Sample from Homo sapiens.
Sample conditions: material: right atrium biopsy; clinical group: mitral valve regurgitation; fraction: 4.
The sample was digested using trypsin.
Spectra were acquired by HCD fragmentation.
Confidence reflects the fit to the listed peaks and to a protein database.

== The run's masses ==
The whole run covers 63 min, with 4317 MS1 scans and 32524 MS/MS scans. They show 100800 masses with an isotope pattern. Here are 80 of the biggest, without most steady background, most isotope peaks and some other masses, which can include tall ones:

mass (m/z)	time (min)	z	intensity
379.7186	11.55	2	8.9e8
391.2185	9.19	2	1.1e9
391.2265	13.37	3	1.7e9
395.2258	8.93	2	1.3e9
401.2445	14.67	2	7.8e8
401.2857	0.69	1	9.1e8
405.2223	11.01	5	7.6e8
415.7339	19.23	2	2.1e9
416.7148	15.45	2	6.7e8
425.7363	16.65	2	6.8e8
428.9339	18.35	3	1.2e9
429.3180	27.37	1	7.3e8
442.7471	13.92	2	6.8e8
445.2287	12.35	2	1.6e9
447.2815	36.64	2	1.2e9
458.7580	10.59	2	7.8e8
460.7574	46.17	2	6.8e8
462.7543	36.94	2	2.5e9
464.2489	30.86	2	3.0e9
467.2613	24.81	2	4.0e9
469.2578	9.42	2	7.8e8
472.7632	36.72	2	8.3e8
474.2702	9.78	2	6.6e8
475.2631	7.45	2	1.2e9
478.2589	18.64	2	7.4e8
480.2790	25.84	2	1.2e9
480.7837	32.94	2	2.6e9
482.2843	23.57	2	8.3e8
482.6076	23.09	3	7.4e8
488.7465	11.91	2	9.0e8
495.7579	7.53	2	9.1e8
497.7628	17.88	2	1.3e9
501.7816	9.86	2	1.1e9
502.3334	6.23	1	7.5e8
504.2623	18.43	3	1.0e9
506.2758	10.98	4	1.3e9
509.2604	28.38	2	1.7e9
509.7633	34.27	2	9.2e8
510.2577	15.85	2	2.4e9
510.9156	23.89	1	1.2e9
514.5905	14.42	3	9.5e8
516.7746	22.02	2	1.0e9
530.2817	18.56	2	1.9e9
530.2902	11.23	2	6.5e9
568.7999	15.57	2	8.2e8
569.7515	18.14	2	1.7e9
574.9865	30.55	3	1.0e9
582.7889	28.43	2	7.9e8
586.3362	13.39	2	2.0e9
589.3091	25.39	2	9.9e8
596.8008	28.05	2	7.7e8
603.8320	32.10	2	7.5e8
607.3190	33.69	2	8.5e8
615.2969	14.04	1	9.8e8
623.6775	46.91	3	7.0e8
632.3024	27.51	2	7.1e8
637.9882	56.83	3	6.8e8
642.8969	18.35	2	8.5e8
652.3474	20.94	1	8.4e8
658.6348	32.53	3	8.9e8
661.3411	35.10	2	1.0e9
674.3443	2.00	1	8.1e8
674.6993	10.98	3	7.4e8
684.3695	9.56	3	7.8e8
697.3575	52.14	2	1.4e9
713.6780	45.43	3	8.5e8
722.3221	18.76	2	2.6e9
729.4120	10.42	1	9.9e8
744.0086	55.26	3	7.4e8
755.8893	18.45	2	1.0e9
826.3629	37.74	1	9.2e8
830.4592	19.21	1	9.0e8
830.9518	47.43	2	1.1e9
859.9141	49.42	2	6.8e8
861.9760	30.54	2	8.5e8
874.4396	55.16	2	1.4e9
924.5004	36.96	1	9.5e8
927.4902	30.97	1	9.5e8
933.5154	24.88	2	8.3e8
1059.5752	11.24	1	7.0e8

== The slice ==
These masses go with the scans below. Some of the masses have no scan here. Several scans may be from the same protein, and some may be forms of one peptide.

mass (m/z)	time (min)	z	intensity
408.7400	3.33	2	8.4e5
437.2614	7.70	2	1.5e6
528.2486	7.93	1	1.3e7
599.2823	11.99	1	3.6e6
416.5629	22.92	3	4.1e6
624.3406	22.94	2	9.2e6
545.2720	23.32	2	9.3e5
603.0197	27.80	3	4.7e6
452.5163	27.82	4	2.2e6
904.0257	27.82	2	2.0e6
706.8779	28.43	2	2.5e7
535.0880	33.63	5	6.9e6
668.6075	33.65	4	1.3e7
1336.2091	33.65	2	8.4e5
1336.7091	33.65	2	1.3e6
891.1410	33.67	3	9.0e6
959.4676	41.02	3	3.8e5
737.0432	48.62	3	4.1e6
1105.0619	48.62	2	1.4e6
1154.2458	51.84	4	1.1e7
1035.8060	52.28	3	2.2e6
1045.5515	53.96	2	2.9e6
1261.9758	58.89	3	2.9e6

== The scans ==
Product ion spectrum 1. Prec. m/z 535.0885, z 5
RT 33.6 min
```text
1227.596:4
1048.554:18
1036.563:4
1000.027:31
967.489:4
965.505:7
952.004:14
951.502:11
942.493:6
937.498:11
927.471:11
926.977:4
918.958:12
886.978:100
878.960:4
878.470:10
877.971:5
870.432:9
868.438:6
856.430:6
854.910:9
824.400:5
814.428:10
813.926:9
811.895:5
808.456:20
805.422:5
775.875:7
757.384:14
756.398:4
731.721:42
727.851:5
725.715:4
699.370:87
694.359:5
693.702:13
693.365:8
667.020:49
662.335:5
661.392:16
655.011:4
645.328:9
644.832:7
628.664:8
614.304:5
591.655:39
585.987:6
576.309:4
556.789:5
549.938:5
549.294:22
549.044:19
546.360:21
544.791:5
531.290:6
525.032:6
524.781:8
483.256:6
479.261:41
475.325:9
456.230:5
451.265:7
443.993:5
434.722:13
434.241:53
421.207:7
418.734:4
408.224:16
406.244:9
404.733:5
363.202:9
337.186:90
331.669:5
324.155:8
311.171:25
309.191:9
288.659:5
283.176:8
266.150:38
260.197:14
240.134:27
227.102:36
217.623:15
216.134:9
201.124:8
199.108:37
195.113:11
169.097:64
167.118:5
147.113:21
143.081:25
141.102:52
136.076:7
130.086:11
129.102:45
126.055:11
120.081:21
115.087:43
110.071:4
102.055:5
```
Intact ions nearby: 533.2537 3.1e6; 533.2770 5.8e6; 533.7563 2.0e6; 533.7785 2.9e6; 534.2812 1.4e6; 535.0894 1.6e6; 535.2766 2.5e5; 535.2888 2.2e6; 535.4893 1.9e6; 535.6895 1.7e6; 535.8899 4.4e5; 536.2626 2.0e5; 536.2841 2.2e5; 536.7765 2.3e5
Plausible peptides:
* AAPAPAPPPEPERPKEVEFDASKIK - near certain, 99%
Annotated peaks:
m/z 147.113: y1+
m/z 260.197: y2+
m/z 475.325: y4+
m/z 546.360: y5+
m/z 661.392: y6+
m/z 808.456: y7+
m/z 404.733: y7++
m/z 937.498: y8+
m/z 1036.563: y9+
m/z 886.978: y15++
m/z 591.655: y15+++
m/z 951.502: y16++
m/z 1000.027: y17++
m/z 667.020: y17+++
m/z 1048.554: y18++
m/z 699.370: y18+++
m/z 731.721: y19+++
m/z 143.081: b2+
m/z 240.134: b3+
m/z 311.171: b4+
m/z 408.224: b5+
m/z 479.261: b6+
m/z 576.309: b7+
m/z 129.102: y1-H2O+
m/z 130.086: y1-NH3+
m/z 877.971: y15-H2O++
m/z 878.470: y15-NH3++
m/z 942.493: y16-H2O++
m/z 115.087: a2+
m/z 283.176: a4+
m/z 451.265: a6+
m/z 141.102: int. AP-CO
m/z 167.118: int. PP-CO
m/z 169.097: int. AP
m/z 195.113: int. PP
m/z 199.108: int. PE-CO
m/z 216.134: int. SK
m/z 227.102: int. PE
m/z 266.150: int. PAP
m/z 324.155: int. PPE
m/z 337.186: int. APAP
m/z 363.202: int. PAPP
m/z 421.207: int. PPPE
m/z 434.241: int. PAPAP
m/z 531.290: int. PAPAPP
m/z 102.055: immonium E
m/z 120.081: immonium F
m/z 952.004: y16++ iso1

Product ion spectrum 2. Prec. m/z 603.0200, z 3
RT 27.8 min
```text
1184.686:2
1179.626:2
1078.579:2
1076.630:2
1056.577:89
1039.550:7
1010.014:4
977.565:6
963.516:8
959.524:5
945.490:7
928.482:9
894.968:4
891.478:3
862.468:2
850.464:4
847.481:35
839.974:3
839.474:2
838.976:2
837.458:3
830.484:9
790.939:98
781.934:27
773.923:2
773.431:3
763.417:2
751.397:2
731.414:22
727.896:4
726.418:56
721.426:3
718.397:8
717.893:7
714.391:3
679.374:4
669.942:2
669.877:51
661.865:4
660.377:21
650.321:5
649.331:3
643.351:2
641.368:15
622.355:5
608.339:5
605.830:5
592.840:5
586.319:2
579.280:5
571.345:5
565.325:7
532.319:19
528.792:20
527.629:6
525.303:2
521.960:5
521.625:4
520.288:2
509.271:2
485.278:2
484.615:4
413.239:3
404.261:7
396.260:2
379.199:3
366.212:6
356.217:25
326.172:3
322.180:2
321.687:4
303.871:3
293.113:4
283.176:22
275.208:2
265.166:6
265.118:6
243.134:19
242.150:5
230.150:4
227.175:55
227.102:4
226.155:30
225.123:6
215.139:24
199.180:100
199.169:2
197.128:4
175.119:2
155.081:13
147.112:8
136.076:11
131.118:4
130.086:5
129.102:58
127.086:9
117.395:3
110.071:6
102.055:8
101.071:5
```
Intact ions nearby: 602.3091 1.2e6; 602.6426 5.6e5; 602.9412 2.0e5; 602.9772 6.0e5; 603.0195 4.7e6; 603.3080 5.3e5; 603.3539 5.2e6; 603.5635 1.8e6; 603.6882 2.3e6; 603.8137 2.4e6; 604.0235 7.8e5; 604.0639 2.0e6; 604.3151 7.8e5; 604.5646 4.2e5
Plausible peptides:
* LLELGPKPEVAQQTRK - near certain, 99%
Annotated peaks:
m/z 147.112: y1+
m/z 404.261: y3+
m/z 532.319: y4+
m/z 660.377: y5+
m/z 731.414: y6+
m/z 366.212: y6++
m/z 830.484: y7+
m/z 959.524: y8+
m/z 1056.577: y9+
m/z 528.792: y9++
m/z 592.840: y10++
m/z 641.368: y11++
m/z 669.877: y12++
m/z 726.418: y13++
m/z 484.615: y13+++
m/z 790.939: y14++
m/z 527.629: y14+++
m/z 847.481: y15++
m/z 565.325: y15+++
m/z 227.175: b2+
m/z 356.217: b3+
m/z 977.565: b9+
m/z 1076.630: b10+
m/z 129.102: y1-H2O+
m/z 130.086: y1-NH3+
m/z 643.351: y5-NH3+
m/z 321.687: y5-H2O++
m/z 322.180: y5-NH3++
m/z 714.391: y6-NH3+
m/z 1039.550: y9-NH3+
m/z 781.934: y14-H2O++
m/z 838.976: y15-NH3++
m/z 199.180: a2+
m/z 127.086: int. GP-CO
m/z 155.081: int. GP
m/z 215.139: int. LE-CO
m/z 225.123: int. LE-H2O
m/z 226.155: int. PK
m/z 227.102: int. PE
m/z 243.134: int. LE
m/z 283.176: int. GPK
m/z 326.172: int. PEV
m/z 396.260: int. LGPK
m/z 413.239: int. LELG
m/z 622.355: int. PKPEVA
m/z 101.071: immonium Q
m/z 102.055: immonium E
m/z 839.474: y15-NH3++ iso1
m/z 839.974: y15-NH3++ iso2

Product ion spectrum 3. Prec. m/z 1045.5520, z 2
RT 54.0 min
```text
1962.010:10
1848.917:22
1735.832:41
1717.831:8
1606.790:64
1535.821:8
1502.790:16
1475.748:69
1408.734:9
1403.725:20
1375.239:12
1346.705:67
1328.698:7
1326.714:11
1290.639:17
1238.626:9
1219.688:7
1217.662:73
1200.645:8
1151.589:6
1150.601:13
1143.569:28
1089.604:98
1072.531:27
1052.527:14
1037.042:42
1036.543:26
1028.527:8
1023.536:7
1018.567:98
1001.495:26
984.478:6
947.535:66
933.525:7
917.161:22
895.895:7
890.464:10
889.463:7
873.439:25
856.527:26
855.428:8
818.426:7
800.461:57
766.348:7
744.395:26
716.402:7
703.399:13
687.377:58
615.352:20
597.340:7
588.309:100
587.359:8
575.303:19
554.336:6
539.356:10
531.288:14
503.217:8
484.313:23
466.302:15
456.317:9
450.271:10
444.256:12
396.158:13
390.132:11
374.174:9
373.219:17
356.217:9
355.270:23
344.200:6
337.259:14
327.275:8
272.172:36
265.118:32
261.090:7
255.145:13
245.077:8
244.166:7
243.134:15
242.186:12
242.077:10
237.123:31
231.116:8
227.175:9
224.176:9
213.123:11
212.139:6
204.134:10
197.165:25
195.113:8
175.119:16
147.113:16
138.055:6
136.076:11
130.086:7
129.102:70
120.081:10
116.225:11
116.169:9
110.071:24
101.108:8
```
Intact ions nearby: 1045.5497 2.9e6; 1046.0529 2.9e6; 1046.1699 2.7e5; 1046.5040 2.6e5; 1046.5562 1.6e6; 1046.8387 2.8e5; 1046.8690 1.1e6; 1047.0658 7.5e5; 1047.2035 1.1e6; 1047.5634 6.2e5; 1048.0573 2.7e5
Plausible peptides:
* KLLEMEEQAAFLVGSATPR - near certain, 99%
Annotated peaks:
m/z 175.119: y1+
m/z 272.172: y2+
m/z 373.219: y3+
m/z 444.256: y4+
m/z 531.288: y5+
m/z 588.309: y6+
m/z 687.377: y7+
m/z 800.461: y8+
m/z 947.535: y9+
m/z 1018.567: y10+
m/z 1089.604: y11+
m/z 1217.662: y12+
m/z 1346.705: y13+
m/z 1475.748: y14+
m/z 1606.790: y15+
m/z 1735.832: y16+
m/z 1848.917: y17+
m/z 1962.010: y18+
m/z 242.186: b2+
m/z 355.270: b3+
m/z 484.313: b4+
m/z 615.352: b5+
m/z 744.395: b6+
m/z 873.439: b7+
m/z 1001.495: b8+
m/z 1072.531: b9+
m/z 1143.569: b10+
m/z 1290.639: b11+
m/z 1403.725: b12+
m/z 1502.790: b13+
m/z 255.145: y2-NH3+
m/z 1200.645: y12-NH3+
m/z 1328.698: y13-H2O+
m/z 1717.831: y16-H2O+
m/z 224.176: b2-H2O+
m/z 337.259: b3-H2O+
m/z 466.302: b4-H2O+
m/z 597.340: b5-H2O+
m/z 855.428: b7-H2O+
m/z 984.478: b8-NH3+
m/z 101.108: a1+
m/z 327.275: a3+
m/z 456.317: a4+
m/z 587.359: a5+
m/z 716.402: a6+
m/z 1036.543: p-H2O++
m/z 1037.042: p-NH3++
m/z 227.175: int. LL
m/z 243.134: int. LE
m/z 261.090: int. EM
m/z 356.217: int. LLE
m/z 374.174: int. LEM
m/z 390.132: int. EME
m/z 503.217: int. LEME
m/z 120.081: immonium F
Likely interfering peptide: TYMLAFDVNDEKNWGLSVYADKPETTK (3+), giving y1+ 147.113, b2+ 265.118, b3+ 396.158, y5+ 575.303, y6+ 703.399, y7+ 818.426, y8+ 889.463, y9+ 1052.527, y10+ 1151.589, y11+ 1238.626, y13+ 1408.734

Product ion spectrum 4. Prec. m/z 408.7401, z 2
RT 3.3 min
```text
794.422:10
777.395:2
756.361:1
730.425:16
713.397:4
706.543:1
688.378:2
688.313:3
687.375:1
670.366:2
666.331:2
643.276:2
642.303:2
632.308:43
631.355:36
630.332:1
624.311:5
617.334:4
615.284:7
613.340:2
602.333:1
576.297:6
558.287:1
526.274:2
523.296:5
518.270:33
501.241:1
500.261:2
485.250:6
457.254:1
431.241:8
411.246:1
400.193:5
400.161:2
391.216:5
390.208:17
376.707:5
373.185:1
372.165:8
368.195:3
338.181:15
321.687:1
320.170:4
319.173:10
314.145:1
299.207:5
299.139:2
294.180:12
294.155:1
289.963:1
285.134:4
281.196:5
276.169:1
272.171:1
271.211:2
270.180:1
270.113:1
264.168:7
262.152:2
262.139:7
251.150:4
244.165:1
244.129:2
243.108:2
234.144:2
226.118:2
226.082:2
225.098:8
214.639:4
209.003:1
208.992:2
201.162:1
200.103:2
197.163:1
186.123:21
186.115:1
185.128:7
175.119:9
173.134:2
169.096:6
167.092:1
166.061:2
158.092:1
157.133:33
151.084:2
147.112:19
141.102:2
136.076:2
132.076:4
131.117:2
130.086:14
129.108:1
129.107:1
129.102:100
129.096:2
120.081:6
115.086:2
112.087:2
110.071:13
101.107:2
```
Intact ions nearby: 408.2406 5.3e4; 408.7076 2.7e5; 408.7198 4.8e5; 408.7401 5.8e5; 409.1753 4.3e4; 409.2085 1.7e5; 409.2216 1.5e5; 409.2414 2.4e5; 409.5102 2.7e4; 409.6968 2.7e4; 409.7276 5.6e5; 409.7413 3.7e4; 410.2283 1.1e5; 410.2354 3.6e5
Plausible peptides:
* GKISHFK - likely, 70%
Annotated peaks:
m/z 147.112: y1+
m/z 294.180: y2+
m/z 431.241: y3+
m/z 518.270: y4+
m/z 631.355: y5+
m/z 186.123: b2+
m/z 299.207: b3+
m/z 523.296: b5+
m/z 262.152: b5++
m/z 670.366: b6+
m/z 129.102: y1-H2O+
m/z 130.086: y1-NH3+
m/z 276.169: y2-H2O+
m/z 500.261: y4-H2O+
m/z 501.241: y4-NH3+
m/z 613.340: y5-H2O+
m/z 169.096: b2-NH3+
m/z 281.196: b3-H2O+
m/z 271.211: a3+
m/z 320.170: int. ISH-H2O
m/z 338.181: int. ISH
m/z 372.165: int. SHF
m/z 485.250: int. ISHF
m/z 101.107: immonium K
m/z 110.071: immonium H
m/z 120.081: immonium F

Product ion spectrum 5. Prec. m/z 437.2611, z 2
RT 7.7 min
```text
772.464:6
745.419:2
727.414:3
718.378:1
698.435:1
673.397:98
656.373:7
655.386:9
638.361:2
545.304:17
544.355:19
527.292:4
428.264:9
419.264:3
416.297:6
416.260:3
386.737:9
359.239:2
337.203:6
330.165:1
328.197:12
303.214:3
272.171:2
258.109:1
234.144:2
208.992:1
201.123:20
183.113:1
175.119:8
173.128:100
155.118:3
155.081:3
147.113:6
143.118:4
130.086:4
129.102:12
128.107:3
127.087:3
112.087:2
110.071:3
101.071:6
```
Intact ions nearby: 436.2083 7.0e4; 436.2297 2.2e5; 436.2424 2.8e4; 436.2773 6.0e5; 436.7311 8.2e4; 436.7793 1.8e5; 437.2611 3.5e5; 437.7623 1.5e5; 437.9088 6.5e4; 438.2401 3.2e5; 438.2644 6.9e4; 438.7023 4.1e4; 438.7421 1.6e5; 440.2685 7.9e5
Plausible peptides:
* TVEQLRK - near certain, 99%
Annotated peaks:
m/z 147.113: y1+
m/z 303.214: y2+
m/z 416.297: y3+
m/z 544.355: y4+
m/z 673.397: y5+
m/z 337.203: y5++
m/z 772.464: y6+
m/z 386.737: y6++
m/z 201.123: b2+
m/z 330.165: b3+
m/z 727.414: b6+
m/z 129.102: y1-H2O+
m/z 130.086: y1-NH3+
m/z 655.386: y5-H2O+
m/z 656.373: y5-NH3+
m/z 328.197: y5-H2O++
m/z 183.113: b2-H2O+
m/z 173.128: a2+
m/z 258.109: int. EQ
m/z 527.292: int. EQLR
m/z 101.071: immonium Q
m/z 112.087: immonium R-NH3

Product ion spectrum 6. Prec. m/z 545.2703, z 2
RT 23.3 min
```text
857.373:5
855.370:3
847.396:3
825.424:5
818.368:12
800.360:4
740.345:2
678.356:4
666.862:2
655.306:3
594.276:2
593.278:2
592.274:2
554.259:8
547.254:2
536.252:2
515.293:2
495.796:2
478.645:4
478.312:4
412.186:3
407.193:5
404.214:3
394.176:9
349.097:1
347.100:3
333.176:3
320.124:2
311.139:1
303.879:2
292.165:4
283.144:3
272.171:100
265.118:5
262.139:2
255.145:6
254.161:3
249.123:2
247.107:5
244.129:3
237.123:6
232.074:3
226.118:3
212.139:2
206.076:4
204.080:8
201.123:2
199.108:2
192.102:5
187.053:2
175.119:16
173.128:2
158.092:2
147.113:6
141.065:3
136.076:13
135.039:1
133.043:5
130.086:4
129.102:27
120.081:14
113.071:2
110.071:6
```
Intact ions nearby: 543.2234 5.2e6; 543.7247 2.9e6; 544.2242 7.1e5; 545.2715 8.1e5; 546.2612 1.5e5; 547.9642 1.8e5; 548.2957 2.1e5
Plausible peptides:
* YTFYKDPR - near certain, 99%
Annotated peaks:
m/z 175.119: y1+
m/z 272.171: y2+
m/z 515.293: y4+
m/z 678.356: y5+
m/z 825.424: y6+
m/z 265.118: b2+
m/z 412.186: b3+
m/z 818.368: b6+
m/z 158.092: y1-NH3+
m/z 254.161: y2-H2O+
m/z 255.145: y2-NH3+
m/z 404.214: y6-H2O++
m/z 247.107: b2-H2O+
m/z 394.176: b3-H2O+
m/z 800.360: b6-H2O+
m/z 237.123: a2+
m/z 244.129: int. KD
m/z 249.123: int. TF
m/z 283.144: int. FY-CO
m/z 292.165: int. YK
m/z 311.139: int. FY
m/z 407.193: int. YKD
m/z 554.259: int. FYKD
m/z 120.081: immonium F
m/z 136.076: immonium Y

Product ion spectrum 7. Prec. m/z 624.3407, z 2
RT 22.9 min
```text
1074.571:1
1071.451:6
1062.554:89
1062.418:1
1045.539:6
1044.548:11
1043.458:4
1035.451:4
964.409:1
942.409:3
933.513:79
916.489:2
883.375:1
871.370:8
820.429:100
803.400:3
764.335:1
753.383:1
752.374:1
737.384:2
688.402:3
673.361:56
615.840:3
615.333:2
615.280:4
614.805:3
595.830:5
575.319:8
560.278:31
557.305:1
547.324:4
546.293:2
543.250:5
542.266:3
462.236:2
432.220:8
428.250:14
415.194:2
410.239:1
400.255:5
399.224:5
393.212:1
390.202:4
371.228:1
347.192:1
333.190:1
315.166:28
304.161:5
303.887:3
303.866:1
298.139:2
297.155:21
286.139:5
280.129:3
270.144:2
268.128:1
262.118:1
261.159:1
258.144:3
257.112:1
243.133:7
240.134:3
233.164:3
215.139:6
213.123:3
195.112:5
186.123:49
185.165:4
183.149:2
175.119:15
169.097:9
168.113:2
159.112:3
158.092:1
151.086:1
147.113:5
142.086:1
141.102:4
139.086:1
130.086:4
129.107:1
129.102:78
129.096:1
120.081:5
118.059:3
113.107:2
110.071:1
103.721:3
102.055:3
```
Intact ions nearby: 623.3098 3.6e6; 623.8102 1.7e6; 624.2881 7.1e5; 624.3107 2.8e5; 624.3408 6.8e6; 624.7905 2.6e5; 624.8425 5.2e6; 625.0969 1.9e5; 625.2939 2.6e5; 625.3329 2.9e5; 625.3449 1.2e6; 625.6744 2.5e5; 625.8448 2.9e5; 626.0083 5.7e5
Plausible peptides:
* GKELFIQQER - near certain, 99%
Annotated peaks:
m/z 175.119: y1+
m/z 304.161: y2+
m/z 432.220: y3+
m/z 560.278: y4+
m/z 673.361: y5+
m/z 820.429: y6+
m/z 933.513: y7+
m/z 1062.554: y8+
m/z 595.830: y9++
m/z 186.123: b2+
m/z 315.166: b3+
m/z 428.250: b4+
m/z 575.319: b5+
m/z 688.402: b6+
m/z 158.092: y1-NH3+
m/z 415.194: y3-NH3+
m/z 542.266: y4-H2O+
m/z 543.250: y4-NH3+
m/z 803.400: y6-NH3+
m/z 916.489: y7-NH3+
m/z 1044.548: y8-H2O+
m/z 1045.539: y8-NH3+
m/z 168.113: b2-H2O+
m/z 169.097: b2-NH3+
m/z 297.155: b3-H2O+
m/z 298.139: b3-NH3+
m/z 410.239: b4-H2O+
m/z 557.305: b5-H2O+
m/z 400.255: a4+
m/z 547.324: a5+
m/z 615.333: p-H2O++
m/z 215.139: int. EL-CO
m/z 233.164: int. LF-CO
m/z 240.134: int. KE-H2O
m/z 243.133: int. EL
m/z 258.144: int. KE
m/z 261.159: int. LF
m/z 371.228: int. KEL
m/z 390.202: int. ELF
m/z 102.055: immonium E
m/z 120.081: immonium F

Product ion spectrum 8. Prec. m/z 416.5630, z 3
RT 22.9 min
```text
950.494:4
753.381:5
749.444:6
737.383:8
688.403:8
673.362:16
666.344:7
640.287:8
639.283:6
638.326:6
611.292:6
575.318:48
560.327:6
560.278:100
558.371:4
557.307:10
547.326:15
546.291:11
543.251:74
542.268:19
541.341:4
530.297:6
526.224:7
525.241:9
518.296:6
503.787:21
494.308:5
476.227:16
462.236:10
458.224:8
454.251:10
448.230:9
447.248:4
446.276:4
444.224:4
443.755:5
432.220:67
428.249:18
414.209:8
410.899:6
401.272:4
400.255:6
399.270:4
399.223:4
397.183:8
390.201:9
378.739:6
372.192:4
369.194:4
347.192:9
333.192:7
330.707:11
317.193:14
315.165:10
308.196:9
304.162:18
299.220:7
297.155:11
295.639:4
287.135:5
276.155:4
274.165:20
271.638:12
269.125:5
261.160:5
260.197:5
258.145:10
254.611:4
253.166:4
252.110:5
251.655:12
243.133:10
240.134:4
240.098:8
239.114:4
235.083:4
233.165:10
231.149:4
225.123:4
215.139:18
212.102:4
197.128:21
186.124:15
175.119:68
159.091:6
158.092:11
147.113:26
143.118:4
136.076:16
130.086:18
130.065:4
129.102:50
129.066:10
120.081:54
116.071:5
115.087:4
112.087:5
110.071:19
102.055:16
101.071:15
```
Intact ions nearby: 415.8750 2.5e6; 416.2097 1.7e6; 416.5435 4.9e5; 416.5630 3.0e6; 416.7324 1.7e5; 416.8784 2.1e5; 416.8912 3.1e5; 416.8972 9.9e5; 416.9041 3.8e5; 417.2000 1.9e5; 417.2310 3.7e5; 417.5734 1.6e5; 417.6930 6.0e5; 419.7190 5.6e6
Same neutral mass as scan 7, in a different charge state and at about the same time. Shared peaks include that scan's b4+, b5+, b6+, y1+, y2+, y3+, y4+ and y5+.
Plausible peptides:
* GKELFIQQER - near certain, 99%
Annotated peaks:
m/z 175.119: y1+
m/z 304.162: y2+
m/z 432.220: y3+
m/z 560.278: y4+
m/z 673.362: y5+
m/z 186.124: b2+
m/z 315.165: b3+
m/z 428.249: b4+
m/z 575.318: b5+
m/z 688.403: b6+
m/z 158.092: y1-NH3+
m/z 287.135: y2-NH3+
m/z 414.209: y3-H2O+
m/z 542.268: y4-H2O+
m/z 543.251: y4-NH3+
m/z 271.638: y4-H2O++
m/z 297.155: b3-H2O+
m/z 557.307: b5-H2O+
m/z 400.255: a4+
m/z 547.326: a5+
m/z 215.139: int. EL-CO
m/z 225.123: int. EL-H2O
m/z 233.165: int. LF-CO
m/z 240.134: int. KE-H2O
m/z 243.133: int. EL
m/z 258.145: int. KE
m/z 261.160: int. LF
m/z 372.192: int. ELF-H2O
m/z 390.201: int. ELF
m/z 518.296: int. KELF
m/z 101.071: immonium Q
m/z 102.055: immonium E
m/z 112.087: immonium R-NH3
m/z 120.081: immonium F

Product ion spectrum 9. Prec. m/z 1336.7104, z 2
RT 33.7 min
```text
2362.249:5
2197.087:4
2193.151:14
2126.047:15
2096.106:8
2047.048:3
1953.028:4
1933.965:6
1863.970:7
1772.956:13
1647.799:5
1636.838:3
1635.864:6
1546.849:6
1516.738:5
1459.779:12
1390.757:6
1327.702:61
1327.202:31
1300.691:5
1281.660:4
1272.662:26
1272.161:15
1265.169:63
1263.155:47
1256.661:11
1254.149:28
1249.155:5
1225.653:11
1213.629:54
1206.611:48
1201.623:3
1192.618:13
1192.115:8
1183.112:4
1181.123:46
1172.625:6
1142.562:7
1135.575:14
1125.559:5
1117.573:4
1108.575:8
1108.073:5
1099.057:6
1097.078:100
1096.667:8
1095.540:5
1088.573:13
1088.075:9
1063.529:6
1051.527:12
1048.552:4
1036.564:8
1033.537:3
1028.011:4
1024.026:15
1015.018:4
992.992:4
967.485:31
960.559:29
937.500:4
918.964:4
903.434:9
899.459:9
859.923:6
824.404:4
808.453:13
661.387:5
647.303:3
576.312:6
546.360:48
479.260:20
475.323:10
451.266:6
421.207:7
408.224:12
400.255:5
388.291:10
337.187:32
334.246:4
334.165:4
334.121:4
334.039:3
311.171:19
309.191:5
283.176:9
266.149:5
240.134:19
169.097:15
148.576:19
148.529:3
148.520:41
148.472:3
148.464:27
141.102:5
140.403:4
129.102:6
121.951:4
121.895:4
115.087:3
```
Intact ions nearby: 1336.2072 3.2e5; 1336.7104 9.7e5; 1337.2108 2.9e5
Plausible peptides:
* AAPAPAPPPEPERPKEVEFDASKIK at M+1 - near certain, 99%
Annotated peaks:
m/z 388.291: y3+
m/z 475.323: y4+
m/z 546.360: y5+
m/z 661.387: y6+
m/z 808.453: y7+
m/z 937.500: y8+
m/z 1036.564: y9+
m/z 1390.757: y12+
m/z 1546.849: y13+
m/z 1772.956: y15+
m/z 2096.106: y18+
m/z 1048.552: y18++
m/z 2193.151: y19+
m/z 1097.078: y19++
m/z 1181.123: y21++
m/z 1265.169: y23++
m/z 1300.691: y24++
m/z 240.134: b3+
m/z 311.171: b4+
m/z 408.224: b5+
m/z 479.260: b6+
m/z 576.312: b7+
m/z 899.459: b10+
m/z 1125.559: b12+
m/z 1281.660: b13+
m/z 1863.970: b18+
m/z 2126.047: b20+
m/z 1063.529: b20++
m/z 2197.087: b21+
m/z 1099.057: b21++
m/z 1142.562: b22++
m/z 1206.611: b23++
m/z 1263.155: b24++
m/z 129.102: y1-H2O+
m/z 1088.075: y19-H2O++
m/z 1088.573: y19-NH3++
m/z 1256.661: y23-NH3++
m/z 1254.149: b24-H2O++
m/z 115.087: a2+
m/z 283.176: a4+
m/z 451.266: a6+
m/z 1327.202: p-H2O++
m/z 1327.702: p-NH3++
m/z 141.102: int. AP-CO
m/z 169.097: int. AP
m/z 266.149: int. PAP
m/z 337.187: int. APAP
m/z 400.255: int. ASKI
m/z 421.207: int. PPPE
m/z 647.303: int. PPPEPE

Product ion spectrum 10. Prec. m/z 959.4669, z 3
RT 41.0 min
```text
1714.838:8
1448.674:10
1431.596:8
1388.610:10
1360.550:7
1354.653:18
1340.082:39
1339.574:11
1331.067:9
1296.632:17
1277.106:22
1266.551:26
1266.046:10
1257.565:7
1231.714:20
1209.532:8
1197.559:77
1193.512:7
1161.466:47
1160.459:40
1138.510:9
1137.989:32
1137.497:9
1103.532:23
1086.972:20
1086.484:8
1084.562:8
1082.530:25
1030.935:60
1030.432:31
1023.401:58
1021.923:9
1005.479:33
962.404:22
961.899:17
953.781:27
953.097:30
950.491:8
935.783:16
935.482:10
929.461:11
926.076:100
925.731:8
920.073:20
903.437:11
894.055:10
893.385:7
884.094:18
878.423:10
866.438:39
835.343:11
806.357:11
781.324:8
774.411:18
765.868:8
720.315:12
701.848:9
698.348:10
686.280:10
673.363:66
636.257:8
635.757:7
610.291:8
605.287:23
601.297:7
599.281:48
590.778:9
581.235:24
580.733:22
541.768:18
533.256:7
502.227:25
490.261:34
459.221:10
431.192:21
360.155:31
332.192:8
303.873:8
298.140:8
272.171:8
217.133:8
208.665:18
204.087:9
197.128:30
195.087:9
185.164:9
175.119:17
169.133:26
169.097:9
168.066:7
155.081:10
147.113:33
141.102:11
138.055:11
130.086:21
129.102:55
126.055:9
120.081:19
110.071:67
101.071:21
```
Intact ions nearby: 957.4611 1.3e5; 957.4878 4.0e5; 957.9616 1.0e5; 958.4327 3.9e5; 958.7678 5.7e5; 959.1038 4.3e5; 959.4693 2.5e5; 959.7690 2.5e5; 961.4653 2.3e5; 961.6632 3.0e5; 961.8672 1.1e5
Plausible peptides:
* APGPPYSPVPAESESLVN[Deamidated]GNHTPQTATR at M+1 - likely, 65%
Annotated peaks:
m/z 175.119: y1+
m/z 673.363: y6+
m/z 774.411: y7+
m/z 1082.530: y10+
m/z 541.768: y10++
m/z 1197.559: y11+
m/z 599.281: y11++
m/z 1296.632: y12+
m/z 1005.479: y19++
m/z 1103.532: y21++
m/z 1277.106: y24++
m/z 884.094: y25+++
m/z 169.097: b2+
m/z 866.438: b9+
m/z 533.256: y10-NH3++
m/z 590.778: y11-NH3++
m/z 1448.674: b15-H2O+
m/z 141.102: a2+
m/z 298.140: int. PAE
m/z 101.071: immonium Q
m/z 110.071: immonium H

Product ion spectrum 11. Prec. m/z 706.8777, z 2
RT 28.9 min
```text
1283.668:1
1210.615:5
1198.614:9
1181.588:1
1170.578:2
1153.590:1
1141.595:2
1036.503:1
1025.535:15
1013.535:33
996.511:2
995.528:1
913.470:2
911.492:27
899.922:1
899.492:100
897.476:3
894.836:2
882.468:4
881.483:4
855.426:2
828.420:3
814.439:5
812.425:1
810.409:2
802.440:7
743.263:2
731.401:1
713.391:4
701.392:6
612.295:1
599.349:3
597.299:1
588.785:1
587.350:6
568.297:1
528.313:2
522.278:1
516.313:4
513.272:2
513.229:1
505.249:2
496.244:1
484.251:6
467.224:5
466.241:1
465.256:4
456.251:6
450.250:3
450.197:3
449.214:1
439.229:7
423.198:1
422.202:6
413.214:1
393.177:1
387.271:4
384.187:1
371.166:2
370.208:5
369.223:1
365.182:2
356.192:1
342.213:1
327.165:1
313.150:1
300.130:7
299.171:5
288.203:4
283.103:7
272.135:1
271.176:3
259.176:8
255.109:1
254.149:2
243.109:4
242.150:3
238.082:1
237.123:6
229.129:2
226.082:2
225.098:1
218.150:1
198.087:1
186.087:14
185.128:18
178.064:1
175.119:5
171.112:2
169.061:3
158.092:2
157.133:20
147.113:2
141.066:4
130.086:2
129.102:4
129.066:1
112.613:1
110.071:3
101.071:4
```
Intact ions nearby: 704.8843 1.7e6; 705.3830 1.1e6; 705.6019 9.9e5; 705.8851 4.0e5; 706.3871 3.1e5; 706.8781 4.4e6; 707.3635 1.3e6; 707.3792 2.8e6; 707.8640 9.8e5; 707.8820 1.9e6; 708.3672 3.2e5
Plausible peptides:
* ALGQNP[Oxidation]TQAEVLR - toss-up, 45%
Annotated peaks:
m/z 175.119: y1+
m/z 288.203: y2+
m/z 387.271: y3+
m/z 516.313: y4+
m/z 587.350: y5+
m/z 465.256: y8++
m/z 522.278: y9++
m/z 185.128: b2+
m/z 242.150: b3+
m/z 370.208: b4+
m/z 484.251: b5+
m/z 597.299: b6+
m/z 158.092: y1-NH3+
m/z 271.176: y2-NH3+
m/z 911.492: y8-H2O+
m/z 456.251: y8-H2O++
m/z 1025.535: y9-H2O+
m/z 513.272: y9-H2O++
m/z 1153.590: y10-H2O+
m/z 1210.615: y11-H2O+
m/z 466.241: b5-H2O+
m/z 467.224: b5-NH3+
m/z 157.133: a2+
m/z 342.213: a4+
m/z 299.171: int. LGQ
m/z 300.130: int. GQN
m/z 413.214: int. LGQN
m/z 101.071: immonium Q

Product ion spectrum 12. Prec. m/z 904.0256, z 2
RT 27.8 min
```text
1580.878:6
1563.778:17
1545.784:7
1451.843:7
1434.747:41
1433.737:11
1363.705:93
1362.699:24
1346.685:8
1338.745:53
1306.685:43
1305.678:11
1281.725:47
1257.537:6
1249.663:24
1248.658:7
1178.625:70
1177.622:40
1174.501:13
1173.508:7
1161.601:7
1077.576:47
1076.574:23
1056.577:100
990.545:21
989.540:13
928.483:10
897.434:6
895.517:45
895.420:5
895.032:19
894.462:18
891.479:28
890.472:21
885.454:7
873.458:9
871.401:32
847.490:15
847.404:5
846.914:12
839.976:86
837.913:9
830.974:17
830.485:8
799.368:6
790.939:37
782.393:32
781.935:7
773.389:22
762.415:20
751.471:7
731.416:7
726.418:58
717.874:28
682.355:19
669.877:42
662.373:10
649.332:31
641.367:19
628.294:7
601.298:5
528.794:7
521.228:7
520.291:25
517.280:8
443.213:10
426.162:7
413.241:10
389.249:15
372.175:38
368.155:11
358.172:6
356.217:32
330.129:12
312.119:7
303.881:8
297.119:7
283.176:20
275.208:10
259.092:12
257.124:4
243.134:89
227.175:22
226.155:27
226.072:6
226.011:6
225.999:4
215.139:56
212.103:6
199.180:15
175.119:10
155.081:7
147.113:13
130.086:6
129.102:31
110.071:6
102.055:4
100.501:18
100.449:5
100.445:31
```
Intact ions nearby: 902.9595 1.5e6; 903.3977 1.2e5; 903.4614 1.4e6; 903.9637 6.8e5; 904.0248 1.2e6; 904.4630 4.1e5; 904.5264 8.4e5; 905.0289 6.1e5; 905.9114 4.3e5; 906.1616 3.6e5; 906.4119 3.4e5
The same neutral mass as scan 2, in a different charge state and at about the same time. Recurring here: that scan's y7+, y9+, y9++, y11++, y12++, y13++, y14++ and y15++.
Plausible peptides:
* LLELGPKPEVAQQTRK - near certain, 99%
Annotated peaks:
m/z 147.113: y1+
m/z 731.416: y6+
m/z 830.485: y7+
m/z 1056.577: y9+
m/z 528.794: y9++
m/z 1281.725: y11+
m/z 641.367: y11++
m/z 1338.745: y12+
m/z 669.877: y12++
m/z 1451.843: y13+
m/z 726.418: y13++
m/z 1580.878: y14+
m/z 790.939: y14++
m/z 847.490: y15++
m/z 227.175: b2+
m/z 356.217: b3+
m/z 751.471: b7+
m/z 830.974: b15++
m/z 129.102: y1-H2O+
m/z 130.086: y1-NH3+
m/z 781.935: y14-H2O++
m/z 199.180: a2+
m/z 895.517: p-NH3++
m/z 283.176: int. GPK
m/z 358.172: int. QQT
m/z 413.241: int. LELG
m/z 102.055: immonium E

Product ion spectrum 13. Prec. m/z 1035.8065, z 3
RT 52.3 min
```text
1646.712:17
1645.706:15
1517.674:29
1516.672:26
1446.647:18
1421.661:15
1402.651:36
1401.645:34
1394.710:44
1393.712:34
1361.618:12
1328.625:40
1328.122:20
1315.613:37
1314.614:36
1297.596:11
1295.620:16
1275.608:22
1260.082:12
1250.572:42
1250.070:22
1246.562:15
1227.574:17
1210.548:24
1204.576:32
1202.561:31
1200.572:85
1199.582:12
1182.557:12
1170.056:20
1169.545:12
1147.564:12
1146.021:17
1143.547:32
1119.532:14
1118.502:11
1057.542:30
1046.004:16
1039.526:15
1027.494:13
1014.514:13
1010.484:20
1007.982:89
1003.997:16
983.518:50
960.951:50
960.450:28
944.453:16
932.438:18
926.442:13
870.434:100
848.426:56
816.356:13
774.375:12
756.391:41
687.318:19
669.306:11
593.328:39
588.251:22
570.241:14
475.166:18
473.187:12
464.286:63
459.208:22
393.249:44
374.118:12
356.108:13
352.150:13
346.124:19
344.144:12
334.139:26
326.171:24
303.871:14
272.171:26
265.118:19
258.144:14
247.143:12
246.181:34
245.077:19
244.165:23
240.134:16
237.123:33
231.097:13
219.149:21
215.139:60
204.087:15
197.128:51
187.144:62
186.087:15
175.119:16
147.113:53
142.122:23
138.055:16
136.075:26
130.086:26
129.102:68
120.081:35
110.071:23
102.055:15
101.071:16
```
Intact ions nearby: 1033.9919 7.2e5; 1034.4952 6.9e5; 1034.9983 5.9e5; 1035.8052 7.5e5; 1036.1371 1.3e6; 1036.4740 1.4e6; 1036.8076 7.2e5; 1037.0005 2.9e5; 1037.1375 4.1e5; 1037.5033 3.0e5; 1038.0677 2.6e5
Plausible peptides:
* LTEDEVEKLM[Oxidation]AGQEDSNGC[Carbamidomethyl]INYEAFVK - near certain, 99%
Annotated peaks:
m/z 147.113: y1+
m/z 246.181: y2+
m/z 393.249: y3+
m/z 197.128: y3++
m/z 464.286: y4+
m/z 593.328: y5+
m/z 756.391: y6+
m/z 870.434: y7+
m/z 983.518: y8+
m/z 1143.547: y9+
m/z 1200.572: y10+
m/z 1314.614: y11+
m/z 1401.645: y12+
m/z 1516.672: y13+
m/z 1645.706: y14+
m/z 215.139: b2+
m/z 459.208: b4+
m/z 588.251: b5+
m/z 687.318: b6+
m/z 816.356: b7+
m/z 944.453: b8+
m/z 1057.542: b9+
m/z 1204.576: b10+
m/z 1275.608: b11+
m/z 129.102: y1-H2O+
m/z 130.086: y1-NH3+
m/z 1182.557: y10-H2O+
m/z 1297.596: y11-NH3+
m/z 1250.572: y22-H2O++
m/z 326.171: b3-H2O+
m/z 570.241: b5-H2O+
m/z 669.306: b6-H2O+
m/z 926.442: b8-H2O+
m/z 1039.526: b9-H2O+
m/z 1315.613: b12-NH3+
m/z 187.144: a2+
m/z 186.087: int. GQ
m/z 219.149: int. FV-CO
m/z 231.097: int. TE
m/z 240.134: int. EK-H2O
m/z 245.077: int. ED
m/z 247.143: int. FV
m/z 258.144: int. EK
m/z 344.144: int. DEV
m/z 346.124: int. TED
m/z 356.108: int. EDE-H2O
m/z 374.118: int. EDE
m/z 473.187: int. EDEV
m/z 475.166: int. TEDE
m/z 101.071: immonium Q
m/z 102.055: immonium E
m/z 120.081: immonium F
m/z 136.075: immonium Y
m/z 1402.651: y12+ iso1
m/z 1517.674: y13+ iso1
m/z 1646.712: y14+ iso1

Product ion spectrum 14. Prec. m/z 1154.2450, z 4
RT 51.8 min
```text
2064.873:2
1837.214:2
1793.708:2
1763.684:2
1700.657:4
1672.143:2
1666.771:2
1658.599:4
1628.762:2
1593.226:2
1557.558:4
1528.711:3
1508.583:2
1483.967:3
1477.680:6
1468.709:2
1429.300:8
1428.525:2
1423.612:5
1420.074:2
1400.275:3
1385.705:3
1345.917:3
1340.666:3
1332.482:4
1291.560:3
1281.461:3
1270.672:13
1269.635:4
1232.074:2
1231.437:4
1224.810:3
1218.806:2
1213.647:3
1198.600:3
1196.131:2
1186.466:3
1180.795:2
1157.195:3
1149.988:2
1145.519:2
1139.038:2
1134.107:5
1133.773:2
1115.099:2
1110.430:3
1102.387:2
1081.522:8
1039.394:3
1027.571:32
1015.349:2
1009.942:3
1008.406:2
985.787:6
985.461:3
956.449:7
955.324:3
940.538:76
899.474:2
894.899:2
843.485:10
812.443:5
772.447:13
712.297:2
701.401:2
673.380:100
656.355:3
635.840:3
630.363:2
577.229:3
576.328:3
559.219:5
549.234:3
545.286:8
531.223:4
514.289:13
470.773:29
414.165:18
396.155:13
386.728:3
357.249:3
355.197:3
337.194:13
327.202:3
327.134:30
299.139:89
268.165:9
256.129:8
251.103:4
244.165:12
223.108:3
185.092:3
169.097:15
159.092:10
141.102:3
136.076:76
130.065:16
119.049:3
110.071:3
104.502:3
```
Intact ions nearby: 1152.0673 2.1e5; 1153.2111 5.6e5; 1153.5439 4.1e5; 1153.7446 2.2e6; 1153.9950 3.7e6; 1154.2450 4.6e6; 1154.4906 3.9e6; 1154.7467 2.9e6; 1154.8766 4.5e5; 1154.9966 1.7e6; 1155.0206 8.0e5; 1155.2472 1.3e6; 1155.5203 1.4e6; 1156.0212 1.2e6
Plausible peptides:
* YYSYYC[Carbamidomethyl]DEHFETPSGSYWDHIHC[Carbamidomethyl]TQDGWSPAVPC[Carbamidomethyl]LRK at M+2 - near certain, 99%
Annotated peaks:
m/z 576.328: y4+
m/z 673.380: y5+
m/z 337.194: y5++
m/z 772.447: y6+
m/z 386.728: y6++
m/z 843.485: y7+
m/z 940.538: y8+
m/z 470.773: y8++
m/z 1027.571: y9+
m/z 514.289: y9++
m/z 1213.647: y10+
m/z 1270.672: y11+
m/z 635.840: y11++
m/z 1385.705: y12+
m/z 956.449: y16++
m/z 1081.522: y18++
m/z 1139.038: y19++
m/z 1232.074: y20++
m/z 1477.680: y25++
m/z 985.461: y25+++
m/z 1291.560: y32+++
m/z 1345.917: y33+++
m/z 1400.275: y34+++
m/z 327.134: b2+
m/z 414.165: b3+
m/z 577.229: b4+
m/z 1015.349: b7+
m/z 1281.461: b9+
m/z 1428.525: b10+
m/z 1557.558: b11+
m/z 1658.599: b12+
m/z 1133.773: b27+++
m/z 1224.810: b29+++
m/z 656.355: y5-NH3+
m/z 396.155: b3-H2O+
m/z 559.219: b4-H2O+
m/z 299.139: a2+
m/z 549.234: a4+
m/z 141.102: int. PA-CO
m/z 169.097: int. PA
m/z 185.092: int. PS
m/z 223.108: int. YS-CO
m/z 251.103: int. YS
m/z 256.129: int. SPA
m/z 268.165: int. PAV
m/z 355.197: int. SPAV
m/z 110.071: immonium H
m/z 136.076: immonium Y
m/z 159.092: immonium W
m/z 985.787: y25+++ iso1
m/z 1134.107: b27+++ iso1

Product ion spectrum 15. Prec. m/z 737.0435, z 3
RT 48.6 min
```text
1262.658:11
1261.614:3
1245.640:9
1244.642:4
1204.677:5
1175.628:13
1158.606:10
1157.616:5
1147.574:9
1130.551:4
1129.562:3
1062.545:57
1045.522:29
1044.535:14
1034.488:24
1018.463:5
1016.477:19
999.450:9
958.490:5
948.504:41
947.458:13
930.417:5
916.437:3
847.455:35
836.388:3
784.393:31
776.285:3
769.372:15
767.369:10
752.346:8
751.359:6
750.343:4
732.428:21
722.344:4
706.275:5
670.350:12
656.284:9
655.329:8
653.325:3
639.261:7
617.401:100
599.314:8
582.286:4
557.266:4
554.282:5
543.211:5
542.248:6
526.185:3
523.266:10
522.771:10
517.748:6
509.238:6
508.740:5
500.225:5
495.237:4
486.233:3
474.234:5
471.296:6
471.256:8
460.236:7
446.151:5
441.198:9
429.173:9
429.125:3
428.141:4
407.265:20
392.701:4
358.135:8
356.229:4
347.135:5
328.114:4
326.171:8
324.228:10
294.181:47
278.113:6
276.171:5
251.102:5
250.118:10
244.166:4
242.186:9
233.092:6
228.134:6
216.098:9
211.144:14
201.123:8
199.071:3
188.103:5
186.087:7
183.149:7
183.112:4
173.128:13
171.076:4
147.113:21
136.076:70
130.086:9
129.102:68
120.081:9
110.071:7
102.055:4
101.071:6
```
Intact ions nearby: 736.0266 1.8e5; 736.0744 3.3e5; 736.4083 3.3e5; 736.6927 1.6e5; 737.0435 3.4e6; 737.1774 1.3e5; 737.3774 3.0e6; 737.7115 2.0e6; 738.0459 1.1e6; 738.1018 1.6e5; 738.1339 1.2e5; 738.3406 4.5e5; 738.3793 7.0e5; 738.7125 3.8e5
Plausible peptides:
* LKNDQANYSLNTDDPLIFK - near certain, 99%
Annotated peaks:
m/z 147.113: y1+
m/z 294.181: y2+
m/z 407.265: y3+
m/z 617.401: y5+
m/z 732.428: y6+
m/z 847.455: y7+
m/z 948.504: y8+
m/z 1062.545: y9+
m/z 1175.628: y10+
m/z 1262.658: y11+
m/z 242.186: b2+
m/z 356.229: b3+
m/z 471.256: b4+
m/z 599.314: b5+
m/z 670.350: b6+
m/z 784.393: b7+
m/z 392.701: b7++
m/z 947.458: b8+
m/z 474.234: b8++
m/z 1034.488: b9+
m/z 517.748: b9++
m/z 1147.574: b10+
m/z 1261.614: b11+
m/z 129.102: y1-H2O+
m/z 130.086: y1-NH3+
m/z 276.171: y2-H2O+
m/z 1044.535: y9-H2O+
m/z 1045.522: y9-NH3+
m/z 522.771: y9-H2O++
m/z 523.266: y9-NH3++
m/z 1157.616: y10-H2O+
m/z 1158.606: y10-NH3+
m/z 1244.642: y11-H2O+
m/z 1245.640: y11-NH3+
m/z 582.286: b5-NH3+
m/z 653.325: b6-NH3+
m/z 767.369: b7-NH3+
m/z 1016.477: b9-H2O+
m/z 508.740: b9-H2O++
m/z 509.238: b9-NH3++
m/z 1129.562: b10-H2O+
m/z 1130.551: b10-NH3+
m/z 836.388: b15-H2O++
m/z 173.128: int. SL-CO
m/z 183.112: int. SL-H2O
m/z 183.149: int. PL-CO
m/z 186.087: int. AN
m/z 188.103: int. NT-CO
m/z 201.123: int. SL
m/z 211.144: int. PL
m/z 216.098: int. NT
m/z 228.134: int. LN
m/z 233.092: int. YS-H2O
m/z 250.118: int. NY-CO
m/z 251.102: int. YS
m/z 278.113: int. NY
m/z 324.228: int. PLI
m/z 326.171: int. DPL
m/z 328.114: int. DDP
m/z 358.135: int. NDQ
m/z 429.173: int. NDQA
m/z 441.198: int. DDPL
m/z 446.151: int. NTDD
m/z 471.296: int. PLIF
m/z 486.233: int. KNDQ
m/z 101.071: immonium Q
m/z 120.081: immonium F
m/z 136.076: immonium Y

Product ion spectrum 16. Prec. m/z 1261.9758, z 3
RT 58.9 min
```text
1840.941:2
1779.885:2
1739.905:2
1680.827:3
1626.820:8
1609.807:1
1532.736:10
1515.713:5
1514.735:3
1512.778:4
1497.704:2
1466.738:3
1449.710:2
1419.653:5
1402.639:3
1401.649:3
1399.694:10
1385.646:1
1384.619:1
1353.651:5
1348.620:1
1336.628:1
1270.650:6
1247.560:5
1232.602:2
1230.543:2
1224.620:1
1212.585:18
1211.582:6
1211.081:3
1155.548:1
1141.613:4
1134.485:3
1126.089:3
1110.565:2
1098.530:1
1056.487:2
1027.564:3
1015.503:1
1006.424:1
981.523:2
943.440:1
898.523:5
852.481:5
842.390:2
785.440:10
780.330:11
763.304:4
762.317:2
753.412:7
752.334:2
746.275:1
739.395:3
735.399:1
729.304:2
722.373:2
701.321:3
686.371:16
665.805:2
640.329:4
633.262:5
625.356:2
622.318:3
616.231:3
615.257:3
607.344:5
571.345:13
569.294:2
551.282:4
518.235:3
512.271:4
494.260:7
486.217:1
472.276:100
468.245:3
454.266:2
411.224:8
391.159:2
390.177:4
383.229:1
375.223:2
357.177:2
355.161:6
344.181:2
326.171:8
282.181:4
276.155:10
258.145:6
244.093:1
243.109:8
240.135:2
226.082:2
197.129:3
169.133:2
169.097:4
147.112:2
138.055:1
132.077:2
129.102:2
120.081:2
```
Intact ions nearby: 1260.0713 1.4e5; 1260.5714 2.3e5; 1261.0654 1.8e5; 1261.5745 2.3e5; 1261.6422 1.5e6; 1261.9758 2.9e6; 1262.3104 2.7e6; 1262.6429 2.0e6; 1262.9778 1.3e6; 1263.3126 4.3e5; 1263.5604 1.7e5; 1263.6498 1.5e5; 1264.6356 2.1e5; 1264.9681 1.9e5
Plausible peptides: no reliable match

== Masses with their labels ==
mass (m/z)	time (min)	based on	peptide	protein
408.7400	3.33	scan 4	GKISHFK (uncertain)	-
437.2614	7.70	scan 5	TVEQLRK	TBC1D4 (or a close relative)
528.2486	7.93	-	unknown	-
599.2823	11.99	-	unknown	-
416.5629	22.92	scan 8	GKELFIQQER	LNPEP
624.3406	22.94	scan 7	GKELFIQQER	LNPEP
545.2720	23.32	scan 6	YTFYKDPR	ALS2
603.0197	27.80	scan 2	LLELGPKPEVAQQTRK	COPA
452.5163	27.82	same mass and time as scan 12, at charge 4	LLELGPKPEVAQQTRK	COPA
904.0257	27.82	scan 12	LLELGPKPEVAQQTRK	COPA
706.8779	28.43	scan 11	ALGQNP[Oxidation]TQAEVLR (only a guess)	MYL3, if the peptide is right
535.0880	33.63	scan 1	AAPAPAPPPEPERPKEVEFDASKIK	MYL3
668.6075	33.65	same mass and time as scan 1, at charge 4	AAPAPAPPPEPERPKEVEFDASKIK	MYL3
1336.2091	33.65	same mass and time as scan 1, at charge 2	AAPAPAPPPEPERPKEVEFDASKIK	MYL3
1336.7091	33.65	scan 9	AAPAPAPPPEPERPKEVEFDASKIK at M+1	MYL3
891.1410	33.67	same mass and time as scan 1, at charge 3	AAPAPAPPPEPERPKEVEFDASKIK	MYL3
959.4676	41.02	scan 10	APGPPYSPVPAESESLVN[Deamidated]GNHTPQTATR at M+1 (uncertain)	PHLDB1, if the peptide is right
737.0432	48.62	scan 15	LKNDQANYSLNTDDPLIFK	ADA
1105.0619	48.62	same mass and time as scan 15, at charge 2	LKNDQANYSLNTDDPLIFK	ADA
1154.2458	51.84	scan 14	YYSYYC[Carbamidomethyl]DEHFETPSGSYWDHIHC[Carbamidomethyl]TQDGWSPAVPC[Carbamidomethyl]LRK at M+2	CFH
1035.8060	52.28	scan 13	LTEDEVEKLM[Oxidation]AGQEDSNGC[Carbamidomethyl]INYEAFVK	MYL3
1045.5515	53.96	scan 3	KLLEMEEQAAFLVGSATPR	AOC3
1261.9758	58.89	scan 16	unknown	-

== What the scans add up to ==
- Scans 1, 9 and 13: 2 peptides of Myosin light chain 3 (MYL3, P08590). These scans cover residues 19-43 and 164-190 of its 195 residues. Scan 11 may belong here too.